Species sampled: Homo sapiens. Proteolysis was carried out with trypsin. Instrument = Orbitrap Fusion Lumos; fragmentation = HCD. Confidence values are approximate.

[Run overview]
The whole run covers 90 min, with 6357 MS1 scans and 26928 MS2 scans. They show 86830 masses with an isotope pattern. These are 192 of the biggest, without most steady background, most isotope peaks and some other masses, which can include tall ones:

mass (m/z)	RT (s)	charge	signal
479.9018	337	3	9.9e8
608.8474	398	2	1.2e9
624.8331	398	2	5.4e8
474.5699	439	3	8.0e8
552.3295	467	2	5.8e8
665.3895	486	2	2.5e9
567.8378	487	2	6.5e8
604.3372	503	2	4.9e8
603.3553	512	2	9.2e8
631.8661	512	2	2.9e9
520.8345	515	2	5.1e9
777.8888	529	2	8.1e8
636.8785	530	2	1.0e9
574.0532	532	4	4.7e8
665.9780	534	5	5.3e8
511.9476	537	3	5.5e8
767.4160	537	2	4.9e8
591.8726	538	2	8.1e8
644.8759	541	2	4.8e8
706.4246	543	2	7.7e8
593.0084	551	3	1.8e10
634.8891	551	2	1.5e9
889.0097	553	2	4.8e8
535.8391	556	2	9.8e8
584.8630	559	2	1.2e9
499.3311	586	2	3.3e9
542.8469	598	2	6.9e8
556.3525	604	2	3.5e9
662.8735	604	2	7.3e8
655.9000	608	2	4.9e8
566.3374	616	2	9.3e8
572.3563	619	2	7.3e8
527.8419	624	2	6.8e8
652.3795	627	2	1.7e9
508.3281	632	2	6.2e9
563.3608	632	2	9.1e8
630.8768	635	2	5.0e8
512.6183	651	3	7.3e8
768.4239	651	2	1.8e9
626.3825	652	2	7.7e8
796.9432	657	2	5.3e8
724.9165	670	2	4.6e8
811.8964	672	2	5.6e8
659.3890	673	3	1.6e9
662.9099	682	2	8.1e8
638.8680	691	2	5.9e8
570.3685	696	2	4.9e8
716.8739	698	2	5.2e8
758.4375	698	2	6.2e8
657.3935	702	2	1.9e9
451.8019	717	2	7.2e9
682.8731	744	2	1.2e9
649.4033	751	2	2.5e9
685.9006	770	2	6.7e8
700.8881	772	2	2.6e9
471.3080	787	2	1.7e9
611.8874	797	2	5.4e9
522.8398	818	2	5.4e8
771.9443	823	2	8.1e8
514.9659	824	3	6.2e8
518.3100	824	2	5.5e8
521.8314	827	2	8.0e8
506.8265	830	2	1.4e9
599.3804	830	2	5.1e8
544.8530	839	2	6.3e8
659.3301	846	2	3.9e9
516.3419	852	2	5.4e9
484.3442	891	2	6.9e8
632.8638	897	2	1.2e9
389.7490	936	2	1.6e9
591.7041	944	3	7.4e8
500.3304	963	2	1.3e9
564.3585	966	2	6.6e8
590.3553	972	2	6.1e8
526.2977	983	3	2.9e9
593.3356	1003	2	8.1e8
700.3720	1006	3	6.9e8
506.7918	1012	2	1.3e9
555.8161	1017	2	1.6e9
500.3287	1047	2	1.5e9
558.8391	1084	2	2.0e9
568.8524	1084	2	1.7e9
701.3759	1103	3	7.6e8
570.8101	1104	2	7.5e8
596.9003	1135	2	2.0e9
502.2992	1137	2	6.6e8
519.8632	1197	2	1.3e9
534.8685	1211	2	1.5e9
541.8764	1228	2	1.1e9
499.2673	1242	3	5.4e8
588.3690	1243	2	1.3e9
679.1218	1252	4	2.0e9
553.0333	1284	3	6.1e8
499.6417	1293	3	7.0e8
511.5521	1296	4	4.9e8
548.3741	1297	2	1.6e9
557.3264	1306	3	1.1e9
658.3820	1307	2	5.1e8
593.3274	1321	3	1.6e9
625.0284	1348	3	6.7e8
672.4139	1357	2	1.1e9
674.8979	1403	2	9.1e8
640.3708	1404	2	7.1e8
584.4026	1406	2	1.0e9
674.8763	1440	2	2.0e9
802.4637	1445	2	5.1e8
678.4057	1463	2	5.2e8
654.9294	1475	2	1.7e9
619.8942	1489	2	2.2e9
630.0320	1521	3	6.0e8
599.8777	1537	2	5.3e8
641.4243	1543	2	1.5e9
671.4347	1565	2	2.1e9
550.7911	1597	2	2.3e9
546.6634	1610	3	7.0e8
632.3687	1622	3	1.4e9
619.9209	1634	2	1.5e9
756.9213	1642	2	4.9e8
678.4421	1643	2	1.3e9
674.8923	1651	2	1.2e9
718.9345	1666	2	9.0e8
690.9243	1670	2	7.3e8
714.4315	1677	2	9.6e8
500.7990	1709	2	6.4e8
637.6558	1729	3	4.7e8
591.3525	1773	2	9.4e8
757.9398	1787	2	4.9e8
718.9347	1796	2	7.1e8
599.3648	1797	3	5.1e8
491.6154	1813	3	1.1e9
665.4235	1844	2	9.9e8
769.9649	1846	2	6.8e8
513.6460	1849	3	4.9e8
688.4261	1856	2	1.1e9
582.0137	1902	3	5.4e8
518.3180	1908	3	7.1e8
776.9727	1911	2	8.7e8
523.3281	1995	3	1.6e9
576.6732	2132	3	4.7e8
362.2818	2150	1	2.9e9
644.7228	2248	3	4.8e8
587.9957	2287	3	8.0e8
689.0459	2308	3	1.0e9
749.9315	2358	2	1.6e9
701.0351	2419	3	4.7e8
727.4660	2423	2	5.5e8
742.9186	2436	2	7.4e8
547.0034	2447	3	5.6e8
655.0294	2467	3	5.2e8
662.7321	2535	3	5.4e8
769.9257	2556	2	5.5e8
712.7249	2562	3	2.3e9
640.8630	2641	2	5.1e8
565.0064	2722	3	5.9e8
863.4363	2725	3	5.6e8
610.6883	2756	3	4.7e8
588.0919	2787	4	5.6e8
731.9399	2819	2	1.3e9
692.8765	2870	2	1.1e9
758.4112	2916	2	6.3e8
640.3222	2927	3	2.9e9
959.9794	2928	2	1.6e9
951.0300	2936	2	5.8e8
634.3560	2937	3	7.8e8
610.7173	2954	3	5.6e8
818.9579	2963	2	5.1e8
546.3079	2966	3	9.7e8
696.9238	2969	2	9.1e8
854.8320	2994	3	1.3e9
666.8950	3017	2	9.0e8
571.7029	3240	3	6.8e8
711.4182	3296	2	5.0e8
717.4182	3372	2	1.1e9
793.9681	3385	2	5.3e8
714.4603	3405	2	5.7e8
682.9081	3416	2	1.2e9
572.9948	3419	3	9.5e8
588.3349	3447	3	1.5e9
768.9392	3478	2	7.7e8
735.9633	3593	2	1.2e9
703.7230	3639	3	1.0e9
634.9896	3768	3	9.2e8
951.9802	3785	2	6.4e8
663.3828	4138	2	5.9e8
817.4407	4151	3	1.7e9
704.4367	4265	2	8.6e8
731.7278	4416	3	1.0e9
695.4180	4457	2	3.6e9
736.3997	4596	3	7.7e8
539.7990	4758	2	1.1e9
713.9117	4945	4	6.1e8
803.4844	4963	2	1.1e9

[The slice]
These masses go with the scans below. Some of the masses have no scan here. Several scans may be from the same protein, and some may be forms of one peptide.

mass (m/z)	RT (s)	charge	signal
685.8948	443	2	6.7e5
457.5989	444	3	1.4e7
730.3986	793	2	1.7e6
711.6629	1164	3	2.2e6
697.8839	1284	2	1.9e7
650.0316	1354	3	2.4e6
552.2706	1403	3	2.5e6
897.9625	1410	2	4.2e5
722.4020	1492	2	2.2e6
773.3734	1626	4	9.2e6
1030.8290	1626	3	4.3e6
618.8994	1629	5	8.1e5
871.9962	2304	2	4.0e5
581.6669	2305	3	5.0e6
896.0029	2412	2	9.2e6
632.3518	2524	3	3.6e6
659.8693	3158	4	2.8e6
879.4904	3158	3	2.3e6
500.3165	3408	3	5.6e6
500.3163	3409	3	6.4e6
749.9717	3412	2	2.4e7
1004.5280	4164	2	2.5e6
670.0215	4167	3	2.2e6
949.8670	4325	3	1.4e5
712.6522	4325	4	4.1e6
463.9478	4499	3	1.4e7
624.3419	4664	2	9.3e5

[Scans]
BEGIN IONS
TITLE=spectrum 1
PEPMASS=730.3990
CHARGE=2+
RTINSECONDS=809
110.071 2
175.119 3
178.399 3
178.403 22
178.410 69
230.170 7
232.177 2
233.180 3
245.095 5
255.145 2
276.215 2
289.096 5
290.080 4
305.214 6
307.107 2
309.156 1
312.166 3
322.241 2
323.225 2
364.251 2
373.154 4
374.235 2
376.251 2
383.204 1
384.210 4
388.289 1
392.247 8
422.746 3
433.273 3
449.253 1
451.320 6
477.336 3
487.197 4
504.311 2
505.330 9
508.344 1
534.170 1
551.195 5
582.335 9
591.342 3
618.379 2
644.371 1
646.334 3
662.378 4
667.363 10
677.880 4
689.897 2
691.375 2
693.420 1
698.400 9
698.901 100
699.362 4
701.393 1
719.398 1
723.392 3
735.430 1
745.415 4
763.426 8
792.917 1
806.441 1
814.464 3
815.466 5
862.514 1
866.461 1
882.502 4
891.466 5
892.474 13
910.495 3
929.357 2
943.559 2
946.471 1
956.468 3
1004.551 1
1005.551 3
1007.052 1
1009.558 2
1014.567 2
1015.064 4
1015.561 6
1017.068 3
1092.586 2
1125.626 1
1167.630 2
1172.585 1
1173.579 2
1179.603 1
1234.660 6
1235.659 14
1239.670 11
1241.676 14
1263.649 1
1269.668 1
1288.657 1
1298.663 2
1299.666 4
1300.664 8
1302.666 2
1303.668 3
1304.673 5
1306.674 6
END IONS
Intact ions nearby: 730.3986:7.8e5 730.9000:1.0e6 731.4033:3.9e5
Proposed sequence: (+304.21)-SLPPDM(+15.99)VAGPR
Conf.: fairly confident, 90%
Ion assignments:
m/z 175.119: y1
m/z 646.334: y6
m/z 392.247: b1
m/z 505.330: b2
m/z 814.464: b5
m/z 255.145: y2-17
m/z 312.166: y3-17
m/z 383.204: y4-17
m/z 582.335: y6-64
m/z 891.466: y9-64
m/z 1004.551: y10-64
m/z 364.251: a1
m/z 477.336: a2
m/z 698.400: precursor-64^2
m/z 305.214: cleaved tag

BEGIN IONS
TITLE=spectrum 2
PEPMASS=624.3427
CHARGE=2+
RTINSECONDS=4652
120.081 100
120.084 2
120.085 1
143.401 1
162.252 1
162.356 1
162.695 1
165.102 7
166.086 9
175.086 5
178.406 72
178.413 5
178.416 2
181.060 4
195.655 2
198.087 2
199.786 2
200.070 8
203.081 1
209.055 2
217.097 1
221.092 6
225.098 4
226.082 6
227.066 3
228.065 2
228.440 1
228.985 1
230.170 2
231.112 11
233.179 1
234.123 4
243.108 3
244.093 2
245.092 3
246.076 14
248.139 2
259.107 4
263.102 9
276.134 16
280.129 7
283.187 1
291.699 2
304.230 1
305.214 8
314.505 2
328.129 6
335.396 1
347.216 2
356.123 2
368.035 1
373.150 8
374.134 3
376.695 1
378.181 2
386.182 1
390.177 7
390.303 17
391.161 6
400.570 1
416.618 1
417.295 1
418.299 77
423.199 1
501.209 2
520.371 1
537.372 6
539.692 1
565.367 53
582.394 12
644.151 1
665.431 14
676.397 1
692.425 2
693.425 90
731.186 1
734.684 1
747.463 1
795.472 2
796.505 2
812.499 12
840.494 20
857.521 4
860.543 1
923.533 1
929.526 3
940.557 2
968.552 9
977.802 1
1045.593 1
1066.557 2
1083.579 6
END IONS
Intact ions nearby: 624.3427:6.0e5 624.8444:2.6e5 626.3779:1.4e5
Proposed sequence: (+304.21)-IFQFQNF
Conf.: confident, 99%
Ion assignments:
m/z 166.086: y1
m/z 280.129: y2
m/z 418.299: b1
m/z 565.367: b2
m/z 693.425: b3
m/z 840.494: b4
m/z 968.552: b5
m/z 263.102: y2-17
m/z 390.177: y3-18
m/z 391.161: y3-17
m/z 676.397: b3-17
m/z 390.303: a1
m/z 537.372: a2
m/z 665.431: a3
m/z 812.499: a4
m/z 940.557: a5
m/z 243.108: QN internal
m/z 248.139: FQ-28 internal
m/z 276.134: FQ internal
m/z 423.199: FQF internal
m/z 120.081: F immonium
m/z 305.214: cleaved tag

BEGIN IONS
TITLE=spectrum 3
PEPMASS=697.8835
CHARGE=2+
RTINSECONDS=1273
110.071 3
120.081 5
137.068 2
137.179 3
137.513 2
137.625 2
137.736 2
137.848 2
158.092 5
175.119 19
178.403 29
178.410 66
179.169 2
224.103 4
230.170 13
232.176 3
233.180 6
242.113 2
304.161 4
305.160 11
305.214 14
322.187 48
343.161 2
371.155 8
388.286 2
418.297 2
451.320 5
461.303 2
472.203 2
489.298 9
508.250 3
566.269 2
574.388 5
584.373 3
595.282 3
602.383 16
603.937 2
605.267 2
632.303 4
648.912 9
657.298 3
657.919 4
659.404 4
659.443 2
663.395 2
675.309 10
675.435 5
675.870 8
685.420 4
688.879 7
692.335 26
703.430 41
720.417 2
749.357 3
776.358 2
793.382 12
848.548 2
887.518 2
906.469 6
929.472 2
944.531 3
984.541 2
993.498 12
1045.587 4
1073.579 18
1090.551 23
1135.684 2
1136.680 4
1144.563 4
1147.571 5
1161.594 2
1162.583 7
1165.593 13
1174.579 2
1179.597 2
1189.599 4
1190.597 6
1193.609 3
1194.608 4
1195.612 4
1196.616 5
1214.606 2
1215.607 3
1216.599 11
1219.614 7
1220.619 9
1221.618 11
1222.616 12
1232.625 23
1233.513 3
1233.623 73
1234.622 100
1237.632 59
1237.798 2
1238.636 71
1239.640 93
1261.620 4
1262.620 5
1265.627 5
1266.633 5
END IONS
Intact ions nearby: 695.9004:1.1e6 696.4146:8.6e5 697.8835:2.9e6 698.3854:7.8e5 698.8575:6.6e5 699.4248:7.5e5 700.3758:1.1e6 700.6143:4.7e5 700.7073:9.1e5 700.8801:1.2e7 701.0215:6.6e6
Proposed sequence: (+304.21)-PSLTPSGEFR
Conf.: confident, 99%
Ion assignments:
m/z 175.119: y1
m/z 322.187: y2
m/z 508.250: y4
m/z 595.282: y5
m/z 692.335: y6
m/z 793.382: y7
m/z 906.469: y8
m/z 993.498: y9
m/z 489.298: b2
m/z 602.383: b3
m/z 703.430: b4
m/z 887.518: b6
m/z 944.531: b7
m/z 1073.579: b8
m/z 158.092: y1-17
m/z 305.160: y2-17
m/z 675.309: y6-17
m/z 776.358: y7-17
m/z 584.373: b3-18
m/z 685.420: b4-18
m/z 461.303: a2
m/z 574.388: a3
m/z 675.435: a4
m/z 1045.587: a8
m/z 688.879: precursor-18^2
m/z 224.103: PSG-18 internal
m/z 242.113: PSG internal
m/z 343.161: TPSG internal
m/z 371.155: PSGE internal
m/z 120.081: F immonium
m/z 305.214: cleaved tag

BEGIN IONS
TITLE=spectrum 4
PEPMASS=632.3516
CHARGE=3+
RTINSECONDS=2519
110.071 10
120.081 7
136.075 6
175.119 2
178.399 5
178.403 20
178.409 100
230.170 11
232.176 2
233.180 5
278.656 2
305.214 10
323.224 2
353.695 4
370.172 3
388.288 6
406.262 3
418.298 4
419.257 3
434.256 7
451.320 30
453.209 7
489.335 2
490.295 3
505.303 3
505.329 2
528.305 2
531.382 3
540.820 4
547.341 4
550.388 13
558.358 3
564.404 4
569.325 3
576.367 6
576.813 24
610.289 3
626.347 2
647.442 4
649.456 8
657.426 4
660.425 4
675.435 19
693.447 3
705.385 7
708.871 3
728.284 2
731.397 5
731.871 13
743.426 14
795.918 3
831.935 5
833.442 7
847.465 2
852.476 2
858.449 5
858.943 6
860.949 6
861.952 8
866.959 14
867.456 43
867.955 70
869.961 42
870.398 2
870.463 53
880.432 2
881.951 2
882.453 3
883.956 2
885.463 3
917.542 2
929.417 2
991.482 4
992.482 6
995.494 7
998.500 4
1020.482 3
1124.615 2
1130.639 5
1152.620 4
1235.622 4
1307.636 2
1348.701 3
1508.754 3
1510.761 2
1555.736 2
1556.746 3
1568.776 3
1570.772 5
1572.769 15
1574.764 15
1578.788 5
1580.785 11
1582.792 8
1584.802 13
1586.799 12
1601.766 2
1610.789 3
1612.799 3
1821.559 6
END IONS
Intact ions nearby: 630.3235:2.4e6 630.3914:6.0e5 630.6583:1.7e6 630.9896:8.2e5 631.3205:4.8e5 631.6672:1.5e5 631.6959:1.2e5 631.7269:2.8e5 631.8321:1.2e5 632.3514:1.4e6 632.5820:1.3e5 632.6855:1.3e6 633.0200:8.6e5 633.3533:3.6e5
Proposed sequence: (+304.21)-ELLGQGIDYEK(+304.21) + a sodium ion in place of a proton (+21.982 Da) (site open)
Conf.: tentative, 40%
Close rivals: something else - tentative, 60%
Ion assignments:
m/z 451.320: y1
m/z 743.426: y3
m/z 880.432: y4
m/z 1235.622: y8
m/z 1348.701: y9
m/z 731.397: y10^2
m/z 434.256: b1
m/z 547.341: b2
m/z 660.425: b3
m/z 1152.620: b8
m/z 406.262: a1
m/z 626.347: precursor-18^3
m/z 136.075: Y immonium
m/z 305.214: cleaved tag

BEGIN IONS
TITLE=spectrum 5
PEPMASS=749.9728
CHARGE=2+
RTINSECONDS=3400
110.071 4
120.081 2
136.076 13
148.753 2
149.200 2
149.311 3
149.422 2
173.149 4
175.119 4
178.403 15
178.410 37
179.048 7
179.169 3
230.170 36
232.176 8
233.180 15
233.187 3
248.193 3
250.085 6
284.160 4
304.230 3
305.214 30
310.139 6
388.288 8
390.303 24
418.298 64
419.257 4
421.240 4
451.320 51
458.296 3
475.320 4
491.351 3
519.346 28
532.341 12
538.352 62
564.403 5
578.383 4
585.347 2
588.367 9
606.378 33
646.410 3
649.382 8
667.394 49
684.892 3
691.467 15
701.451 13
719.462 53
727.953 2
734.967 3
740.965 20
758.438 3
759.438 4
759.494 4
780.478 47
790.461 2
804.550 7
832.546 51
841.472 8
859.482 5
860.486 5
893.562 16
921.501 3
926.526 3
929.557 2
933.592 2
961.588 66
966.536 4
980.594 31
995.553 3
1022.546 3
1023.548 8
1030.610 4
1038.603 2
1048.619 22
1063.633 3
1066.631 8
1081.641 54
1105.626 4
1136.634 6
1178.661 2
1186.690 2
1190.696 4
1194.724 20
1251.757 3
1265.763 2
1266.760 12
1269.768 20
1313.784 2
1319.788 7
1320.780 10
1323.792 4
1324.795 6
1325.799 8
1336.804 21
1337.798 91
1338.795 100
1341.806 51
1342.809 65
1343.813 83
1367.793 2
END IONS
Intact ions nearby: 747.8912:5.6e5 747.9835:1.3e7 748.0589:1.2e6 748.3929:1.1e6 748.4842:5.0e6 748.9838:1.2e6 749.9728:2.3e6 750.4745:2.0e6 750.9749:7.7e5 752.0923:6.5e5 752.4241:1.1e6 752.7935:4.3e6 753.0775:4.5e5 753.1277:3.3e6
Proposed sequence: (+304.21)-LTSLLESK(+304.21)
Conf.: confident, 99%
Ion assignments:
m/z 451.320: y1
m/z 538.352: y2
m/z 667.394: y3
m/z 780.478: y4
m/z 893.562: y5
m/z 980.594: y6
m/z 1081.641: y7
m/z 418.298: b1
m/z 519.346: b2
m/z 606.378: b3
m/z 719.462: b4
m/z 832.546: b5
m/z 961.588: b6
m/z 1048.619: b7
m/z 649.382: y3-18
m/z 1063.633: y7-18
m/z 588.367: b3-18
m/z 701.451: b4-18
m/z 1030.610: b7-18
m/z 390.303: a1
m/z 491.351: a2
m/z 578.383: a3
m/z 691.467: a4
m/z 804.550: a5
m/z 933.592: a6
m/z 740.965: precursor-18^2
m/z 305.214: cleaved tag

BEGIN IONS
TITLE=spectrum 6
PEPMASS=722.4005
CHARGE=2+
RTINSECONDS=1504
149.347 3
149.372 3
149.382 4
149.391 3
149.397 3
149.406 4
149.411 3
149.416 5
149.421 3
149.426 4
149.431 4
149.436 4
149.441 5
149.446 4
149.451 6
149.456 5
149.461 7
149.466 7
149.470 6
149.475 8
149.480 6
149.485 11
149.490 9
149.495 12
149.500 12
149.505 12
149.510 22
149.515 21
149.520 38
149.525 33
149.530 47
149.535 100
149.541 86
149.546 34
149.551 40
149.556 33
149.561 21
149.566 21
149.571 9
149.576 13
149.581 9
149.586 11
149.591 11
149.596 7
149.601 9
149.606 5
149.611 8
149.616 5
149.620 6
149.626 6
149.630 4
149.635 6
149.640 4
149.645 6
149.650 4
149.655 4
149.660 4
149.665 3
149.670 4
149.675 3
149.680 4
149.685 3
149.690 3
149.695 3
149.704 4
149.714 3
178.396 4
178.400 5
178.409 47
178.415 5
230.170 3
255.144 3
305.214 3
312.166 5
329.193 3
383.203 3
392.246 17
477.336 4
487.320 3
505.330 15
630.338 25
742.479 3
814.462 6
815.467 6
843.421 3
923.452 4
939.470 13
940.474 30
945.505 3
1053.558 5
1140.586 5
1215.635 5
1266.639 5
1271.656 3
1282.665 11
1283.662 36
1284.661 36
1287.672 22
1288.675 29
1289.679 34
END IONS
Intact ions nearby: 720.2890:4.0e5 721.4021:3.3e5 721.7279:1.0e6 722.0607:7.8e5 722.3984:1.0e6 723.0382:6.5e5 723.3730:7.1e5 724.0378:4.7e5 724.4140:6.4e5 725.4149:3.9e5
Compared with scan 1, this peptide measures about 16.00 Da lighter. Shared peaks include scan 1's b1, b2 and b5. Shifted by that mass: that scan's y6 to 630.338.
Proposed sequence: (+304.21)-SLPPDMVAGPR
Conf.: fairly confident, 90%
Ion assignments:
m/z 329.193: y3
m/z 630.338: y6
m/z 939.470: y9
m/z 392.246: b1
m/z 505.330: b2
m/z 814.462: b5
m/z 945.505: b6
m/z 255.144: y2-17
m/z 312.166: y3-17
m/z 383.203: y4-17
m/z 487.320: b2-18
m/z 477.336: a2
m/z 305.214: cleaved tag
m/z 815.467: b5 iso1

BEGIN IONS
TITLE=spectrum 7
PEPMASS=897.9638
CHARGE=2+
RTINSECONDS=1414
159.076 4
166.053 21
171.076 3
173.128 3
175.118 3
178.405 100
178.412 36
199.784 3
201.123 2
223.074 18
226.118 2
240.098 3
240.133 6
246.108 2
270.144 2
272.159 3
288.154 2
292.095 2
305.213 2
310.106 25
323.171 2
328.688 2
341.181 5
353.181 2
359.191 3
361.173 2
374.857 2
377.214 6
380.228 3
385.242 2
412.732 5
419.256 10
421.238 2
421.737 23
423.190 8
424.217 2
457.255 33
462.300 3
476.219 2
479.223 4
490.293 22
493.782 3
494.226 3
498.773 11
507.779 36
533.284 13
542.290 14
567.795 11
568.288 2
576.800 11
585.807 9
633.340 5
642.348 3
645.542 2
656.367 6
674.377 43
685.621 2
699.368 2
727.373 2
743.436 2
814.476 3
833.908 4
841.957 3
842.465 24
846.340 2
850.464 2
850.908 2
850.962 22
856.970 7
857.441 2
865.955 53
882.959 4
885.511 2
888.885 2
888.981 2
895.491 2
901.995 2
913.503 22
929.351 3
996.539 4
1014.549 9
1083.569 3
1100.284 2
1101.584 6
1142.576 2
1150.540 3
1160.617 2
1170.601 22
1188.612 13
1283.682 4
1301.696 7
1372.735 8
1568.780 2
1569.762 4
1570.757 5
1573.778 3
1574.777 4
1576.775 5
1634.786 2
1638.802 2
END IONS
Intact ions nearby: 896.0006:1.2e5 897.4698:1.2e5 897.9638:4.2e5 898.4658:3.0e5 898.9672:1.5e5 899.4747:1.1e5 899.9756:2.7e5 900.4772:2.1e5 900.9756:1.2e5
Proposed sequence: (+304.21)-NAPSPAATSSIAISGM(+15.99)
Conf.: confident, 99%
Ion assignments:
m/z 166.053: y1
m/z 223.074: y2
m/z 310.106: y3
m/z 423.190: y4
m/z 494.226: y5
m/z 419.256: b1
m/z 490.293: b2
m/z 674.377: b4
m/z 842.465: b6
m/z 913.503: b7
m/z 1014.549: b8
m/z 1101.584: b9
m/z 1188.612: b10
m/z 1301.696: b11
m/z 1372.735: b12
m/z 159.076: y2-64
m/z 246.108: y3-64
m/z 292.095: y3-18
m/z 359.191: y4-64
m/z 476.219: y5-18
m/z 656.367: b4-18
m/z 895.491: b7-18
m/z 996.539: b8-18
m/z 1083.569: b9-18
m/z 1170.601: b10-18
m/z 1283.682: b11-18
m/z 462.300: a2
m/z 814.476: a6
m/z 885.511: a7
m/z 1160.617: a10
m/z 240.133: PAA internal
m/z 270.144: SSI-18 internal
m/z 272.159: SIA internal
m/z 288.154: SSI internal
m/z 341.181: PAAT internal
m/z 353.181: APSP internal
m/z 385.242: SIAI internal
m/z 424.217: PSPAA internal
m/z 305.213: cleaved tag

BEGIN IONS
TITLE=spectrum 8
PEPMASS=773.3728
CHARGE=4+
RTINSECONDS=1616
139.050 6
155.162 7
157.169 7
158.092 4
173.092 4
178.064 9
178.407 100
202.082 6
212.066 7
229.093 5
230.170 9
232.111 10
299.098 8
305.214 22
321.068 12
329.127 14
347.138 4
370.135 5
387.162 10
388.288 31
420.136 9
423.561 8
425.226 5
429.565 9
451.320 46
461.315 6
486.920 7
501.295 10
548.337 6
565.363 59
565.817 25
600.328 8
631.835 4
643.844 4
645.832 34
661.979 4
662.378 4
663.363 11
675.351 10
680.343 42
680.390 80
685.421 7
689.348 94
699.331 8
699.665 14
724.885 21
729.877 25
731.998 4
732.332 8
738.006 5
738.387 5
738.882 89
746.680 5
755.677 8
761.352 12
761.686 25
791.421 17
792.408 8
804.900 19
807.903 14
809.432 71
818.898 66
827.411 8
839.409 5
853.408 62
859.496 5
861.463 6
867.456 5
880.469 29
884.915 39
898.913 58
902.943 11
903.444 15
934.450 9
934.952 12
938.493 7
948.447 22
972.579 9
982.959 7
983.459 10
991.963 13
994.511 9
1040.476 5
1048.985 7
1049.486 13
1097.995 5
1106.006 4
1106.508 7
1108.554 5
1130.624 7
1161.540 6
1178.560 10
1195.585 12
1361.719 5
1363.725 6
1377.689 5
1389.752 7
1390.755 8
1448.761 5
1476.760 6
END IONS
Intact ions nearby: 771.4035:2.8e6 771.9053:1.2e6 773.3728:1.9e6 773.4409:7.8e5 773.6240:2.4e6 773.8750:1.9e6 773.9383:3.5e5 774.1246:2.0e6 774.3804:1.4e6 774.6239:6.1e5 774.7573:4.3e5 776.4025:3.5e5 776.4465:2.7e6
Proposed sequence: (+304.21)-RPIGSWEC(+57.02)SVC(+57.02)C(+57.02)VSNNAEDNK(+304.21)
Conf.: confident, 99%
Ion assignments:
m/z 451.320: y1
m/z 565.363: y2
m/z 680.390: y3
m/z 809.432: y4
m/z 880.469: y5
m/z 994.511: y6
m/z 1108.554: y7
m/z 1195.585: y8
m/z 461.315: b1
m/z 501.295: b6^2
m/z 1130.624: b7
m/z 565.817: b7^2
m/z 645.832: b8^2
m/z 1377.689: b9
m/z 689.348: b9^2
m/z 1476.760: b10
m/z 738.882: b10^2
m/z 818.898: b11^2
m/z 898.913: b12^2
m/z 948.447: b13^2
m/z 991.963: b14^2
m/z 1048.985: b15^2
m/z 1106.006: b16^2
m/z 548.337: y2-17
m/z 662.378: y3-18
m/z 663.363: y3-17
m/z 791.421: y4-18
m/z 792.408: y4-17
m/z 1178.560: y8-17
m/z 680.343: b9-18^2
m/z 729.877: b10-18^2
m/z 982.959: b14-18^2
m/z 983.459: b14-17^2
m/z 1040.476: b15-17^2
m/z 1448.761: a10
m/z 202.082: SN internal
m/z 229.093: NN internal
m/z 321.068: C(+57.02)C(+57.02) internal
m/z 329.127: C(+57.02)SV-18 internal
m/z 347.138: C(+57.02)SV internal
m/z 387.162: SNNA internal
m/z 420.136: VC(+57.02)C(+57.02) internal
m/z 305.214: cleaved tag
m/z 1049.486: b15^2 iso1
m/z 1106.508: b16^2 iso1

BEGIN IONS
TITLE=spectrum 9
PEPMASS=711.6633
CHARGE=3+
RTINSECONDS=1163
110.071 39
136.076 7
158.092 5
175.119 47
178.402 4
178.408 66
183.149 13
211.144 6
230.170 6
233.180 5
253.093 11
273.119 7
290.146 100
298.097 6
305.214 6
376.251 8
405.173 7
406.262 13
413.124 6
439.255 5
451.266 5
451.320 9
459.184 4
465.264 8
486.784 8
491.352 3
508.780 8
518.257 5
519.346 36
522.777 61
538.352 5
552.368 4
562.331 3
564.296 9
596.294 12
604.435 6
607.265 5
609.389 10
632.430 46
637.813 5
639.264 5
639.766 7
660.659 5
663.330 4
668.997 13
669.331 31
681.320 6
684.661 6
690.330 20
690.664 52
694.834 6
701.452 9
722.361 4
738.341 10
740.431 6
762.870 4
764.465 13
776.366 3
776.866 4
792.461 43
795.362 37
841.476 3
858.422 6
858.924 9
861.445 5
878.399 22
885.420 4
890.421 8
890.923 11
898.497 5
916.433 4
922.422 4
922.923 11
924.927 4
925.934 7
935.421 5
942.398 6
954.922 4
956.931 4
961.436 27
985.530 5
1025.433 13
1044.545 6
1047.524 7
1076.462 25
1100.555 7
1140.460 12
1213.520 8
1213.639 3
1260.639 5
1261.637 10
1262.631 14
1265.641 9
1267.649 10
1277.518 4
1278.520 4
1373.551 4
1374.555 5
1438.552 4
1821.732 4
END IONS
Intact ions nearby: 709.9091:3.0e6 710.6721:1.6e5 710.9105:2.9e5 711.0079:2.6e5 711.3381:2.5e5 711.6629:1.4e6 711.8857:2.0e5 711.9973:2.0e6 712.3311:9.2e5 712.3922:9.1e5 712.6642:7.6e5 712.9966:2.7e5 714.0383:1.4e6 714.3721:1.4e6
Proposed sequence: (+304.21)-TLLC(+57.02)HDM(+15.99)M(+15.99)GGYLDDR
Conf.: confident, 99%
Ion assignments:
m/z 175.119: y1
m/z 290.146: y2
m/z 405.173: y3
m/z 518.257: y4
m/z 681.320: y5
m/z 738.341: y6
m/z 795.362: y7
m/z 942.398: y8
m/z 406.262: b1
m/z 519.346: b2
m/z 632.430: b3
m/z 792.461: b4
m/z 465.264: b5^2
m/z 1044.545: b6
m/z 522.777: b6^2
m/z 596.294: b7^2
m/z 922.422: b13^2
m/z 158.092: y1-17
m/z 273.119: y2-17
m/z 878.399: y8-64
m/z 1025.433: y9-64
m/z 1140.460: y10-64
m/z 1277.518: y11-64
m/z 491.352: a2
m/z 604.435: a3
m/z 764.465: a4
m/z 690.330: precursor-64^3
m/z 253.093: HD internal
m/z 298.097: C(+57.02)H internal
m/z 413.124: C(+57.02)HD internal
m/z 110.071: H immonium
m/z 136.076: Y immonium
m/z 305.214: cleaved tag
m/z 1278.520: y11-64 iso1

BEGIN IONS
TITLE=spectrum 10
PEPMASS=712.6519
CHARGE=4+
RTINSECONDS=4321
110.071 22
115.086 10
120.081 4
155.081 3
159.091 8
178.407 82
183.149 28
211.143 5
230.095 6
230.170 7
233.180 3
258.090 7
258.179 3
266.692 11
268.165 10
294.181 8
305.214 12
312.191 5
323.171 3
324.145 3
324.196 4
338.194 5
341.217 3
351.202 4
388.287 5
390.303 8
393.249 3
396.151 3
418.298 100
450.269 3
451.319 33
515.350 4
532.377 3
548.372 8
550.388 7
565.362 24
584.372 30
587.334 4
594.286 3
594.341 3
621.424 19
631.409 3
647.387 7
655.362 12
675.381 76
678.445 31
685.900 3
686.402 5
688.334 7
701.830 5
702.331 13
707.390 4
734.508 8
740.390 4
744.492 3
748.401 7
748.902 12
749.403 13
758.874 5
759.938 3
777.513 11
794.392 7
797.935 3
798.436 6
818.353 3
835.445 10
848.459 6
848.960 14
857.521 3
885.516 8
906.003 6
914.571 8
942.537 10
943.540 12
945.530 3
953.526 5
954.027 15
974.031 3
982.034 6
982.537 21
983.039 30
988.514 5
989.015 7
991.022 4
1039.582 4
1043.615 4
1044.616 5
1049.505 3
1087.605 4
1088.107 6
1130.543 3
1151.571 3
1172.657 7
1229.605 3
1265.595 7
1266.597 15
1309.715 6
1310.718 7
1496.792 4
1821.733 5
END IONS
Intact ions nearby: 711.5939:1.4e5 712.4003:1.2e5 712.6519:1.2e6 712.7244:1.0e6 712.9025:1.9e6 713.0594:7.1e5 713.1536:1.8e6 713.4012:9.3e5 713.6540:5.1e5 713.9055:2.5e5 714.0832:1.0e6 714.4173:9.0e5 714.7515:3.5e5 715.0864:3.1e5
Proposed sequence: (+304.21)-LPC(+57.02)PLGPLTVWHEEHVLNK(+304.21)
Conf.: confident, 99%
Ion assignments:
m/z 451.319: y1
m/z 565.362: y2
m/z 678.445: y3
m/z 777.513: y4
m/z 914.571: y5
m/z 1043.615: y6
m/z 1172.657: y7
m/z 1309.715: y8
m/z 655.362: y8^2
m/z 748.401: y9^2
m/z 797.935: y10^2
m/z 848.459: y11^2
m/z 953.526: y13^2
m/z 982.034: y14^2
m/z 418.298: b1
m/z 515.350: b2
m/z 675.381: b3
m/z 885.516: b5
m/z 942.537: b6
m/z 1039.582: b7
m/z 390.303: a1
m/z 647.387: a3
m/z 857.521: a5
m/z 268.165: PLG internal
m/z 294.181: PLT-18 internal
m/z 312.191: PLT internal
m/z 396.151: HEE internal
m/z 110.071: H immonium
m/z 159.091: W immonium
m/z 305.214: cleaved tag
m/z 748.902: y9^2 iso1
m/z 749.403: y9^2 iso2
m/z 943.540: b6 iso1
m/z 1044.616: y6 iso1
m/z 1310.718: y8 iso1
Probably mixed in: (+304.21)-SLTNDWEDHLAVK(+304.21)/3 at m/z 712.72, with y2 550.388, y3 621.424, y4 734.508, b5 835.445, b8 1265.595

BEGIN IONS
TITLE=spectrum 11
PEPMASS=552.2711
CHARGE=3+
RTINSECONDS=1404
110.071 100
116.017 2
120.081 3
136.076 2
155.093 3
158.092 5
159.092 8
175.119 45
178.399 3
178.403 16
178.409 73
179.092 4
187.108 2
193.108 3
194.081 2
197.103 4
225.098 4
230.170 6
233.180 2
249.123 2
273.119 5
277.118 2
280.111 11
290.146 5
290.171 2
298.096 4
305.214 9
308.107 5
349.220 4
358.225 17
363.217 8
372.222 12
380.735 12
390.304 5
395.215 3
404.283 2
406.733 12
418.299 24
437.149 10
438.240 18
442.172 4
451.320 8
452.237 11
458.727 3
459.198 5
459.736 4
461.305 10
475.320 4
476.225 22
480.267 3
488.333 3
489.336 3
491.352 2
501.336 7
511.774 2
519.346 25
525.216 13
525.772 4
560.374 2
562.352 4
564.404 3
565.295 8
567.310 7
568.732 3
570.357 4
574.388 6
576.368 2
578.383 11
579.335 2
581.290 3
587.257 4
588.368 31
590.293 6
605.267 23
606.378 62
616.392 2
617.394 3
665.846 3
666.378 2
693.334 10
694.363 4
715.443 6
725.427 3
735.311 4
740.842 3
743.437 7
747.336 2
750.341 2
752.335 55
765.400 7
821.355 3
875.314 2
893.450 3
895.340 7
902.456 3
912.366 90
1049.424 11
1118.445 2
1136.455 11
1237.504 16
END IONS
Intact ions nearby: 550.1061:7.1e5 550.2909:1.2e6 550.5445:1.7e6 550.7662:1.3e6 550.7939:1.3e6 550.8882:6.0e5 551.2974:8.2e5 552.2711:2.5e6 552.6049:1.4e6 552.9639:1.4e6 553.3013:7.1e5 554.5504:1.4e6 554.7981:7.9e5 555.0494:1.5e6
Proposed sequence: (+304.21)-LTSHC(+57.02)FEWDR
Conf.: confident, 99%
Ion assignments:
m/z 175.119: y1
m/z 290.146: y2
m/z 476.225: y3
m/z 605.267: y4
m/z 752.335: y5
m/z 912.366: y6
m/z 1049.424: y7
m/z 525.216: y7^2
m/z 1136.455: y8
m/z 568.732: y8^2
m/z 1237.504: y9
m/z 418.299: b1
m/z 519.346: b2
m/z 606.378: b3
m/z 743.437: b4
m/z 372.222: b4^2
m/z 452.237: b5^2
m/z 525.772: b6^2
m/z 590.293: b7^2
m/z 740.842: b9^2
m/z 158.092: y1-17
m/z 273.119: y2-17
m/z 459.198: y3-17
m/z 587.257: y4-18
m/z 735.311: y5-17
m/z 895.340: y6-17
m/z 1118.445: y8-18
m/z 501.336: b2-18
m/z 588.368: b3-18
m/z 725.427: b4-18
m/z 363.217: b4-18^2
m/z 581.290: b7-18^2
m/z 390.304: a1
m/z 491.352: a2
m/z 578.383: a3
m/z 715.443: a4
m/z 197.103: SH-28 internal
m/z 225.098: SH internal
m/z 249.123: FE-28 internal
m/z 277.118: FE internal
m/z 280.111: C(+57.02)F-28 internal
m/z 298.096: HC(+57.02) internal
m/z 308.107: C(+57.02)F internal
m/z 437.149: C(+57.02)FE internal
m/z 110.071: H immonium
m/z 120.081: F immonium
m/z 159.092: W immonium
m/z 305.214: cleaved tag

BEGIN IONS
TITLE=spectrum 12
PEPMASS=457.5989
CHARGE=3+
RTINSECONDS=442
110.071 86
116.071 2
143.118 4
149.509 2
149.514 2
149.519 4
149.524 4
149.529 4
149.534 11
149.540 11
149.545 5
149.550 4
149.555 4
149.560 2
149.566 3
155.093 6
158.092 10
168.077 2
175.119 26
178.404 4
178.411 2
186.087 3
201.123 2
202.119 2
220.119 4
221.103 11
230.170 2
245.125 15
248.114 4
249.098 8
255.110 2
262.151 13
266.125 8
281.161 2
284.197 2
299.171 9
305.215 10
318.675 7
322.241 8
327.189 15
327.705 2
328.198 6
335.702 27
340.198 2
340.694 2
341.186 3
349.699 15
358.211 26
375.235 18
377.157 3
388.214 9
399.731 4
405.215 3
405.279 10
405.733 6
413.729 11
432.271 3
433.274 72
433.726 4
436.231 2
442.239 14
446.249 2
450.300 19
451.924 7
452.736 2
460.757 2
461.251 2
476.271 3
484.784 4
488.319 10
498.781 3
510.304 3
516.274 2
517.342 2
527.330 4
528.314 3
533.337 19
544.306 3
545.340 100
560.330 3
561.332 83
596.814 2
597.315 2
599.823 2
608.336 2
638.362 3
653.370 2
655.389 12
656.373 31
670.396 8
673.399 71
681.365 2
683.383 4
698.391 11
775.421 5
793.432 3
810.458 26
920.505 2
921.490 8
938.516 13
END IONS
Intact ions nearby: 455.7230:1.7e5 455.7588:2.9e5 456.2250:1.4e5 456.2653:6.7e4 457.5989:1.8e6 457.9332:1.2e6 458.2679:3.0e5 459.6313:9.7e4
Proposed sequence: (+304.21)-QQHQGILSR
Conf.: confident, 99%
Ion assignments:
m/z 175.119: y1
m/z 262.151: y2
m/z 375.235: y3
m/z 488.319: y4
m/z 545.340: y5
m/z 673.399: y6
m/z 810.458: y7
m/z 405.733: y7^2
m/z 938.516: y8
m/z 433.274: b1
m/z 561.332: b2
m/z 698.391: b3
m/z 349.699: b3^2
m/z 413.729: b4^2
m/z 442.239: b5^2
m/z 498.781: b6^2
m/z 158.092: y1-17
m/z 245.125: y2-17
m/z 358.211: y3-17
m/z 527.330: y5-18
m/z 528.314: y5-17
m/z 655.389: y6-18
m/z 656.373: y6-17
m/z 328.198: y6-18^2
m/z 793.432: y7-17
m/z 920.505: y8-18
m/z 921.490: y8-17
m/z 460.757: y8-18^2
m/z 461.251: y8-17^2
m/z 544.306: b2-17
m/z 681.365: b3-17
m/z 340.694: b3-18^2
m/z 341.186: b3-17^2
m/z 405.215: b4-17^2
m/z 433.726: b5-17^2
m/z 405.279: a1
m/z 533.337: a2
m/z 670.396: a3
m/z 451.924: precursor-17^3
m/z 186.087: QG internal
m/z 201.123: LS internal
m/z 266.125: QH internal
m/z 284.197: GIL internal
m/z 299.171: QGI internal
m/z 436.231: HQGI internal
m/z 110.071: H immonium
m/z 305.215: cleaved tag

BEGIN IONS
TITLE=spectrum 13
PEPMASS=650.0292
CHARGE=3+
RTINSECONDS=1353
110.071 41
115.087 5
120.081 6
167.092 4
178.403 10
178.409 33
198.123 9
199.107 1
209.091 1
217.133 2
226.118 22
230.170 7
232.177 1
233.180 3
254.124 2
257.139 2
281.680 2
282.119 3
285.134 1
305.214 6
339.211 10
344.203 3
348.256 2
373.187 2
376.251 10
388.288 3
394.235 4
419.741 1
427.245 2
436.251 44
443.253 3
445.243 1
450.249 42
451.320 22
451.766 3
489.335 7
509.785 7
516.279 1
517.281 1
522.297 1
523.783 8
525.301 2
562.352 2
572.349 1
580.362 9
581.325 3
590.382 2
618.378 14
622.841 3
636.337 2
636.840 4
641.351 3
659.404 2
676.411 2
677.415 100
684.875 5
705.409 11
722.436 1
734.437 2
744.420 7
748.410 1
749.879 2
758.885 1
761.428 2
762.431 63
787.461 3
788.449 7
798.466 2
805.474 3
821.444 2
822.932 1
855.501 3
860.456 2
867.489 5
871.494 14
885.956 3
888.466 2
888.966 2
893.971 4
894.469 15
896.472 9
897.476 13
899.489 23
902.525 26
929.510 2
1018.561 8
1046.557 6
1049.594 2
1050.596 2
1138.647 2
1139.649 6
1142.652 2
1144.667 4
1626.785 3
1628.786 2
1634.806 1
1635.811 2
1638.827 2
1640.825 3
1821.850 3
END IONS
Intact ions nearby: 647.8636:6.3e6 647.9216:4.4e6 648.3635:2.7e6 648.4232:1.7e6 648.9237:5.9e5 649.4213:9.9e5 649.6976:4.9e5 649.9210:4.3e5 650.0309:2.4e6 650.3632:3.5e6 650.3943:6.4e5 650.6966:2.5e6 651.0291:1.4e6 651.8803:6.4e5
Proposed sequence: (+304.21)-ALESGHFPQPEK(+304.21)
Conf.: confident, 99%
Ion assignments:
m/z 451.320: y1
m/z 580.362: y2
m/z 677.415: y3
m/z 339.211: y3^2
m/z 805.474: y4
m/z 902.525: y5
m/z 451.766: y5^2
m/z 1049.594: y6
m/z 525.301: y6^2
m/z 376.251: b1
m/z 489.335: b2
m/z 618.378: b3
m/z 705.409: b4
m/z 762.431: b5
m/z 899.489: b6
m/z 450.249: b6^2
m/z 1046.557: b7
m/z 523.783: b7^2
m/z 636.337: b9^2
m/z 562.352: y2-18
m/z 281.680: y2-18^2
m/z 659.404: y3-18
m/z 787.461: y4-18
m/z 788.449: y4-17
m/z 394.235: y4-18^2
m/z 443.253: y5-17^2
m/z 744.420: b5-18
m/z 348.256: a1
m/z 590.382: a3
m/z 734.437: a5
m/z 871.494: a6
m/z 1018.561: a7
m/z 198.123: PQ-28 internal
m/z 226.118: PQ internal
m/z 257.139: HF-28 internal
m/z 282.119: SGH internal
m/z 285.134: HF internal
m/z 373.187: FPQ internal
m/z 110.071: H immonium
m/z 120.081: F immonium
m/z 305.214: cleaved tag
m/z 1050.596: y6 iso1

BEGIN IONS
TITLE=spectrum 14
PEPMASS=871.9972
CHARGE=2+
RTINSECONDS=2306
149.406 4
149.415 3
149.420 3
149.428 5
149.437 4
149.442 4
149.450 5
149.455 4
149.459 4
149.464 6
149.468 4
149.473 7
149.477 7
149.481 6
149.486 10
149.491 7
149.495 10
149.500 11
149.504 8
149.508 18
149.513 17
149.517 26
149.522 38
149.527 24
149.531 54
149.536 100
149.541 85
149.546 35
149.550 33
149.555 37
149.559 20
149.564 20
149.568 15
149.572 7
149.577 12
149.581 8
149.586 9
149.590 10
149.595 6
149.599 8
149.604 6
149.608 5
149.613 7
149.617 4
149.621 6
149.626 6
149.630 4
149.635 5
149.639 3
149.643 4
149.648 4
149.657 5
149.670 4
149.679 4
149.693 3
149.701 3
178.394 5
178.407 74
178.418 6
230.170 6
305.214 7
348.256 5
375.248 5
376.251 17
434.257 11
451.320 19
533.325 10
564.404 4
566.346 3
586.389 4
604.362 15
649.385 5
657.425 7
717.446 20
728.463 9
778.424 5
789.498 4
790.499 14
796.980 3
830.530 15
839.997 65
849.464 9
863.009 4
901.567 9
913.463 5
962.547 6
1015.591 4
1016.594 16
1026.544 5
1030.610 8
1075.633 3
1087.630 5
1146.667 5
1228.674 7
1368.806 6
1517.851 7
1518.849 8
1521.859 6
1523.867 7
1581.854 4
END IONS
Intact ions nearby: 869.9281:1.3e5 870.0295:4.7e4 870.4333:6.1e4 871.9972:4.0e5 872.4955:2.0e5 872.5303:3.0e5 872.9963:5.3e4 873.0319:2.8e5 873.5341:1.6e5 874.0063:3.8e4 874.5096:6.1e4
Proposed sequence: (+304.21)-EVALLAEM(+15.99)DK(+304.21)
Conf.: fairly confident, 90%
Ion assignments:
m/z 451.320: y1
m/z 566.346: y2
m/z 913.463: y5
m/z 1026.544: y6
m/z 434.257: b1
m/z 533.325: b2
m/z 604.362: b3
m/z 717.446: b4
m/z 830.530: b5
m/z 901.567: b6
m/z 1030.610: b7
m/z 649.385: y3-64
m/z 778.424: y4-64
m/z 849.464: y5-64
m/z 962.547: y6-64
m/z 1075.633: y7-64
m/z 1146.667: y8-64
m/z 1228.674: b9-64
m/z 839.997: precursor-64^2
m/z 305.214: cleaved tag

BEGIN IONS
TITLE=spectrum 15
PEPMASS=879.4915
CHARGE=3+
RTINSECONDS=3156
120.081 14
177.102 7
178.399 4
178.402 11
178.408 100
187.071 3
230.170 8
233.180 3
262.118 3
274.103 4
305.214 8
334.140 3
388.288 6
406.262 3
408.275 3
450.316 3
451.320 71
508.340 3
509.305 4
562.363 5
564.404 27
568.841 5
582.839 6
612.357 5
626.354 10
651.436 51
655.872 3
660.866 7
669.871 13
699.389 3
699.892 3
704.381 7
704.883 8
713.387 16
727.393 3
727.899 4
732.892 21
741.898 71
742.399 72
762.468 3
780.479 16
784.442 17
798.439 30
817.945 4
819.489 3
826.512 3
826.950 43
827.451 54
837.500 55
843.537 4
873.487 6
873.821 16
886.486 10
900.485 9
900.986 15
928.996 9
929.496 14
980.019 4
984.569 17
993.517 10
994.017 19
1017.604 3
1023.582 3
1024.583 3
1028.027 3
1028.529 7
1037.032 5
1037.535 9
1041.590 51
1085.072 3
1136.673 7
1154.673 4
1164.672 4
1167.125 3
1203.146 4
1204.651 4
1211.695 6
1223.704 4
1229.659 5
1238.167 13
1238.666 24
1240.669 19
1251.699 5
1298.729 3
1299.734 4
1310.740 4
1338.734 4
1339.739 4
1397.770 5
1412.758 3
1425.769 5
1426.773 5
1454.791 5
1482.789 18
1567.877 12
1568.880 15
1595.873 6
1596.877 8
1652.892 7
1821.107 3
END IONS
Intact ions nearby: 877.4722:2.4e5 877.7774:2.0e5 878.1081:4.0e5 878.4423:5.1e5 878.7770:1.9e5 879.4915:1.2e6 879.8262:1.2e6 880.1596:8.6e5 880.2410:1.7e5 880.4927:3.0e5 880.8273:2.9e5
Proposed sequence: (+304.21)-TRPAISSFSSSGIGFGESLK(+304.21)
Conf.: confident, 99%
Ion assignments:
m/z 451.320: y1
m/z 564.404: y2
m/z 651.436: y3
m/z 780.479: y4
m/z 837.500: y5
m/z 984.569: y6
m/z 1041.590: y7
m/z 1154.673: y8
m/z 1211.695: y9
m/z 1298.729: y10
m/z 406.262: b1
m/z 562.363: b2
m/z 843.537: b5
m/z 1017.604: b7
m/z 509.305: b7^2
m/z 1164.672: b8
m/z 582.839: b8^2
m/z 1251.699: b9
m/z 626.354: b9^2
m/z 1338.734: b10
m/z 669.871: b10^2
m/z 1425.769: b11
m/z 713.387: b11^2
m/z 1482.789: b12
m/z 741.898: b12^2
m/z 1595.873: b13
m/z 798.439: b13^2
m/z 1652.892: b14
m/z 826.950: b14^2
m/z 900.485: b15^2
m/z 928.996: b16^2
m/z 993.517: b17^2
m/z 1037.032: b18^2
m/z 762.468: y4-18
m/z 819.489: y5-18
m/z 1023.582: y7-18
m/z 1136.673: y8-18
m/z 568.841: y8-18^2
m/z 1454.791: y12-18
m/z 727.899: y12-18^2
m/z 826.512: b5-17
m/z 660.866: b10-18^2
m/z 704.381: b11-18^2
m/z 732.892: b12-18^2
m/z 817.945: b14-18^2
m/z 1028.027: b18-18^2
m/z 1028.529: b18-17^2
m/z 1223.704: a9
m/z 1310.740: a10
m/z 1397.770: a11
m/z 1567.877: a13
m/z 873.487: precursor-18^3
m/z 873.821: precursor-17^3
m/z 187.071: GE internal
m/z 262.118: GFG internal
m/z 274.103: GES internal
m/z 334.140: FGE internal
m/z 120.081: F immonium
m/z 305.214: cleaved tag
m/z 704.883: b11-18^2 iso1
m/z 742.399: b12^2 iso1
m/z 827.451: b14^2 iso1
m/z 900.986: b15^2 iso1
m/z 929.496: b16^2 iso1
m/z 994.017: b17^2 iso1
m/z 1024.583: y7-18 iso1
m/z 1037.535: b18^2 iso1
m/z 1299.734: y10 iso1
m/z 1339.739: b10 iso1
m/z 1426.773: b11 iso1
m/z 1568.880: a13 iso1
m/z 1596.877: b13 iso1

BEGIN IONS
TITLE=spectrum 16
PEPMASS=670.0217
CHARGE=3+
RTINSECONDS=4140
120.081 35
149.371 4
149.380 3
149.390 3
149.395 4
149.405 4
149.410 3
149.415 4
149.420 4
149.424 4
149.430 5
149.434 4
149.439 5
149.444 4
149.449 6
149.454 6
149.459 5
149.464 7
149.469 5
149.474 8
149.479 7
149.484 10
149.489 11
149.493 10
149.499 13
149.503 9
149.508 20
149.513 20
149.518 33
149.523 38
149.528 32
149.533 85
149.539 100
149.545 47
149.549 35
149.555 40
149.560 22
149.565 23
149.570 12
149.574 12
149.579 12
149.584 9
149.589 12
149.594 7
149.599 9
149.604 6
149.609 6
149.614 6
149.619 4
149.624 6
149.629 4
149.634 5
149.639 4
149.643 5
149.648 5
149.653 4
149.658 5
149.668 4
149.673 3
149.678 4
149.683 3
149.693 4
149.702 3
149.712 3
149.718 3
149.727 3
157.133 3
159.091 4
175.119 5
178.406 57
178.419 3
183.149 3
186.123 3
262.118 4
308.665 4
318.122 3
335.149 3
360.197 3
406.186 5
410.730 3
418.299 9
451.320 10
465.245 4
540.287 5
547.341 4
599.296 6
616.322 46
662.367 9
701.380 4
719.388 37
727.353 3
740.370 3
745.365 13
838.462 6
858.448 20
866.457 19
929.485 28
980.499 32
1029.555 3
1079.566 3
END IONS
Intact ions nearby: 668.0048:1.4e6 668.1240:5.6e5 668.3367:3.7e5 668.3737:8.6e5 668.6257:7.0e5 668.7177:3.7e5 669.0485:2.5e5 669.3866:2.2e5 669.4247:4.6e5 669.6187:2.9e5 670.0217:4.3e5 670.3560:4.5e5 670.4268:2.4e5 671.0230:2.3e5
Proposed sequence: (+304.21)-LEDGFNVALEPLAC(+57.02)R
Conf.: confident, 99%
Ion assignments:
m/z 175.119: y1
m/z 335.149: y2
m/z 406.186: y3
m/z 616.322: y5
m/z 308.665: y5^2
m/z 745.365: y6
m/z 858.448: y7
m/z 929.485: y8
m/z 465.245: y8^2
m/z 418.299: b1
m/z 547.341: b2
m/z 662.367: b3
m/z 719.388: b4
m/z 866.457: b5
m/z 980.499: b6
m/z 1079.566: b7
m/z 318.122: y2-17
m/z 599.296: y5-17
m/z 727.353: y6-18
m/z 701.380: b4-18
m/z 838.462: a5
m/z 120.081: F immonium

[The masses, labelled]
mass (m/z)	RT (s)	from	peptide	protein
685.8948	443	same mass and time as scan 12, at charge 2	(+304.21)-QQHQGILSR	NUP153
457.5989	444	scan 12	(+304.21)-QQHQGILSR	NUP153
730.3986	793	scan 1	(+304.21)-SLPPDM(+15.99)VAGPR	PTPN23
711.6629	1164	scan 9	(+304.21)-TLLC(+57.02)HDM(+15.99)M(+15.99)GGYLDDR	ENGASE
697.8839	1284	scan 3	(+304.21)-PSLTPSGEFR	NUP153
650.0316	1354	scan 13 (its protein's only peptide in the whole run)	(+304.21)-ALESGHFPQPEK(+304.21)	ESPL1 (rests on one peptide)
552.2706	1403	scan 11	(+304.21)-LTSHC(+57.02)FEWDR	DLGAP5
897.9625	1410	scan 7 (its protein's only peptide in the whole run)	(+304.21)-NAPSPAATSSIAISGM(+15.99)	L2HGDH (rests on one peptide)
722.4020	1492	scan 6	(+304.21)-SLPPDMVAGPR	PTPN23
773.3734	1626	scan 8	(+304.21)-RPIGSWEC(+57.02)SVC(+57.02)C(+57.02)VSNNAEDNK(+304.21)	NUP153
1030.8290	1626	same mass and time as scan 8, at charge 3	(+304.21)-RPIGSWEC(+57.02)SVC(+57.02)C(+57.02)VSNNAEDNK(+304.21)	NUP153
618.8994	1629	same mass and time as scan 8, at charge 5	(+304.21)-RPIGSWEC(+57.02)SVC(+57.02)C(+57.02)VSNNAEDNK(+304.21)	NUP153
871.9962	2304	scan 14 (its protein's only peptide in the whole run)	(+304.21)-EVALLAEM(+15.99)DK(+304.21)	SPATS2 (rests on one peptide)
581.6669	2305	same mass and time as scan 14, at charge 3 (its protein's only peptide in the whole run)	(+304.21)-EVALLAEM(+15.99)DK(+304.21)	SPATS2 (rests on one peptide)
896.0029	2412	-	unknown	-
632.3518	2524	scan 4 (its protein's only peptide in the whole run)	(+304.21)-ELLGQGIDYEK(+304.21) with a sodium ion in place of a proton (+21.982 Da); the site is not settled (only a guess)	COMMD4, if the peptide is right (rests on one peptide)
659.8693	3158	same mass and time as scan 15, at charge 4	(+304.21)-TRPAISSFSSSGIGFGESLK(+304.21)	NUP153
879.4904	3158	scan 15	(+304.21)-TRPAISSFSSSGIGFGESLK(+304.21)	NUP153
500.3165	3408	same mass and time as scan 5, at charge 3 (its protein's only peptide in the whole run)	(+304.21)-LTSLLESK(+304.21)	TTC5 (rests on one peptide)
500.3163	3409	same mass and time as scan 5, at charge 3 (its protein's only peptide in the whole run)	(+304.21)-LTSLLESK(+304.21)	TTC5 (rests on one peptide)
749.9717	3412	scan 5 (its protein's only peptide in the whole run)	(+304.21)-LTSLLESK(+304.21)	TTC5 (rests on one peptide)
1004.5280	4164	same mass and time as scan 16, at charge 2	(+304.21)-LEDGFNVALEPLAC(+57.02)R	ENGASE
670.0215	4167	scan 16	(+304.21)-LEDGFNVALEPLAC(+57.02)R	ENGASE
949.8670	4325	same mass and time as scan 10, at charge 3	(+304.21)-LPC(+57.02)PLGPLTVWHEEHVLNK(+304.21)	DLGAP5
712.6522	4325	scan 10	(+304.21)-LPC(+57.02)PLGPLTVWHEEHVLNK(+304.21)	DLGAP5
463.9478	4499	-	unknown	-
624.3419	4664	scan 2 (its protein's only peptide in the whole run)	(+304.21)-IFQFQNF	TSR1 (rests on one peptide)

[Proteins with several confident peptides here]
- Scans 3, 8, 12 and 15: 4 peptides of Nuclear pore complex protein Nup153 (NUP153, P49790). These scans cover residues 34-42, 385-394, 638-657 and 792-812 of its 1475 residues.
- Scans 9 and 16: 2 peptides of Cytosolic endo-beta-N-acetylglucosaminidase (ENGASE, Q8NFI3). These scans cover residues 100-114 and 125-139 of its 743 residues.
- Scans 10 and 11: 2 peptides of Disks large-associated protein 5 (DLGAP5, Q15398). These scans cover residues 379-397 and 444-453 of its 846 residues.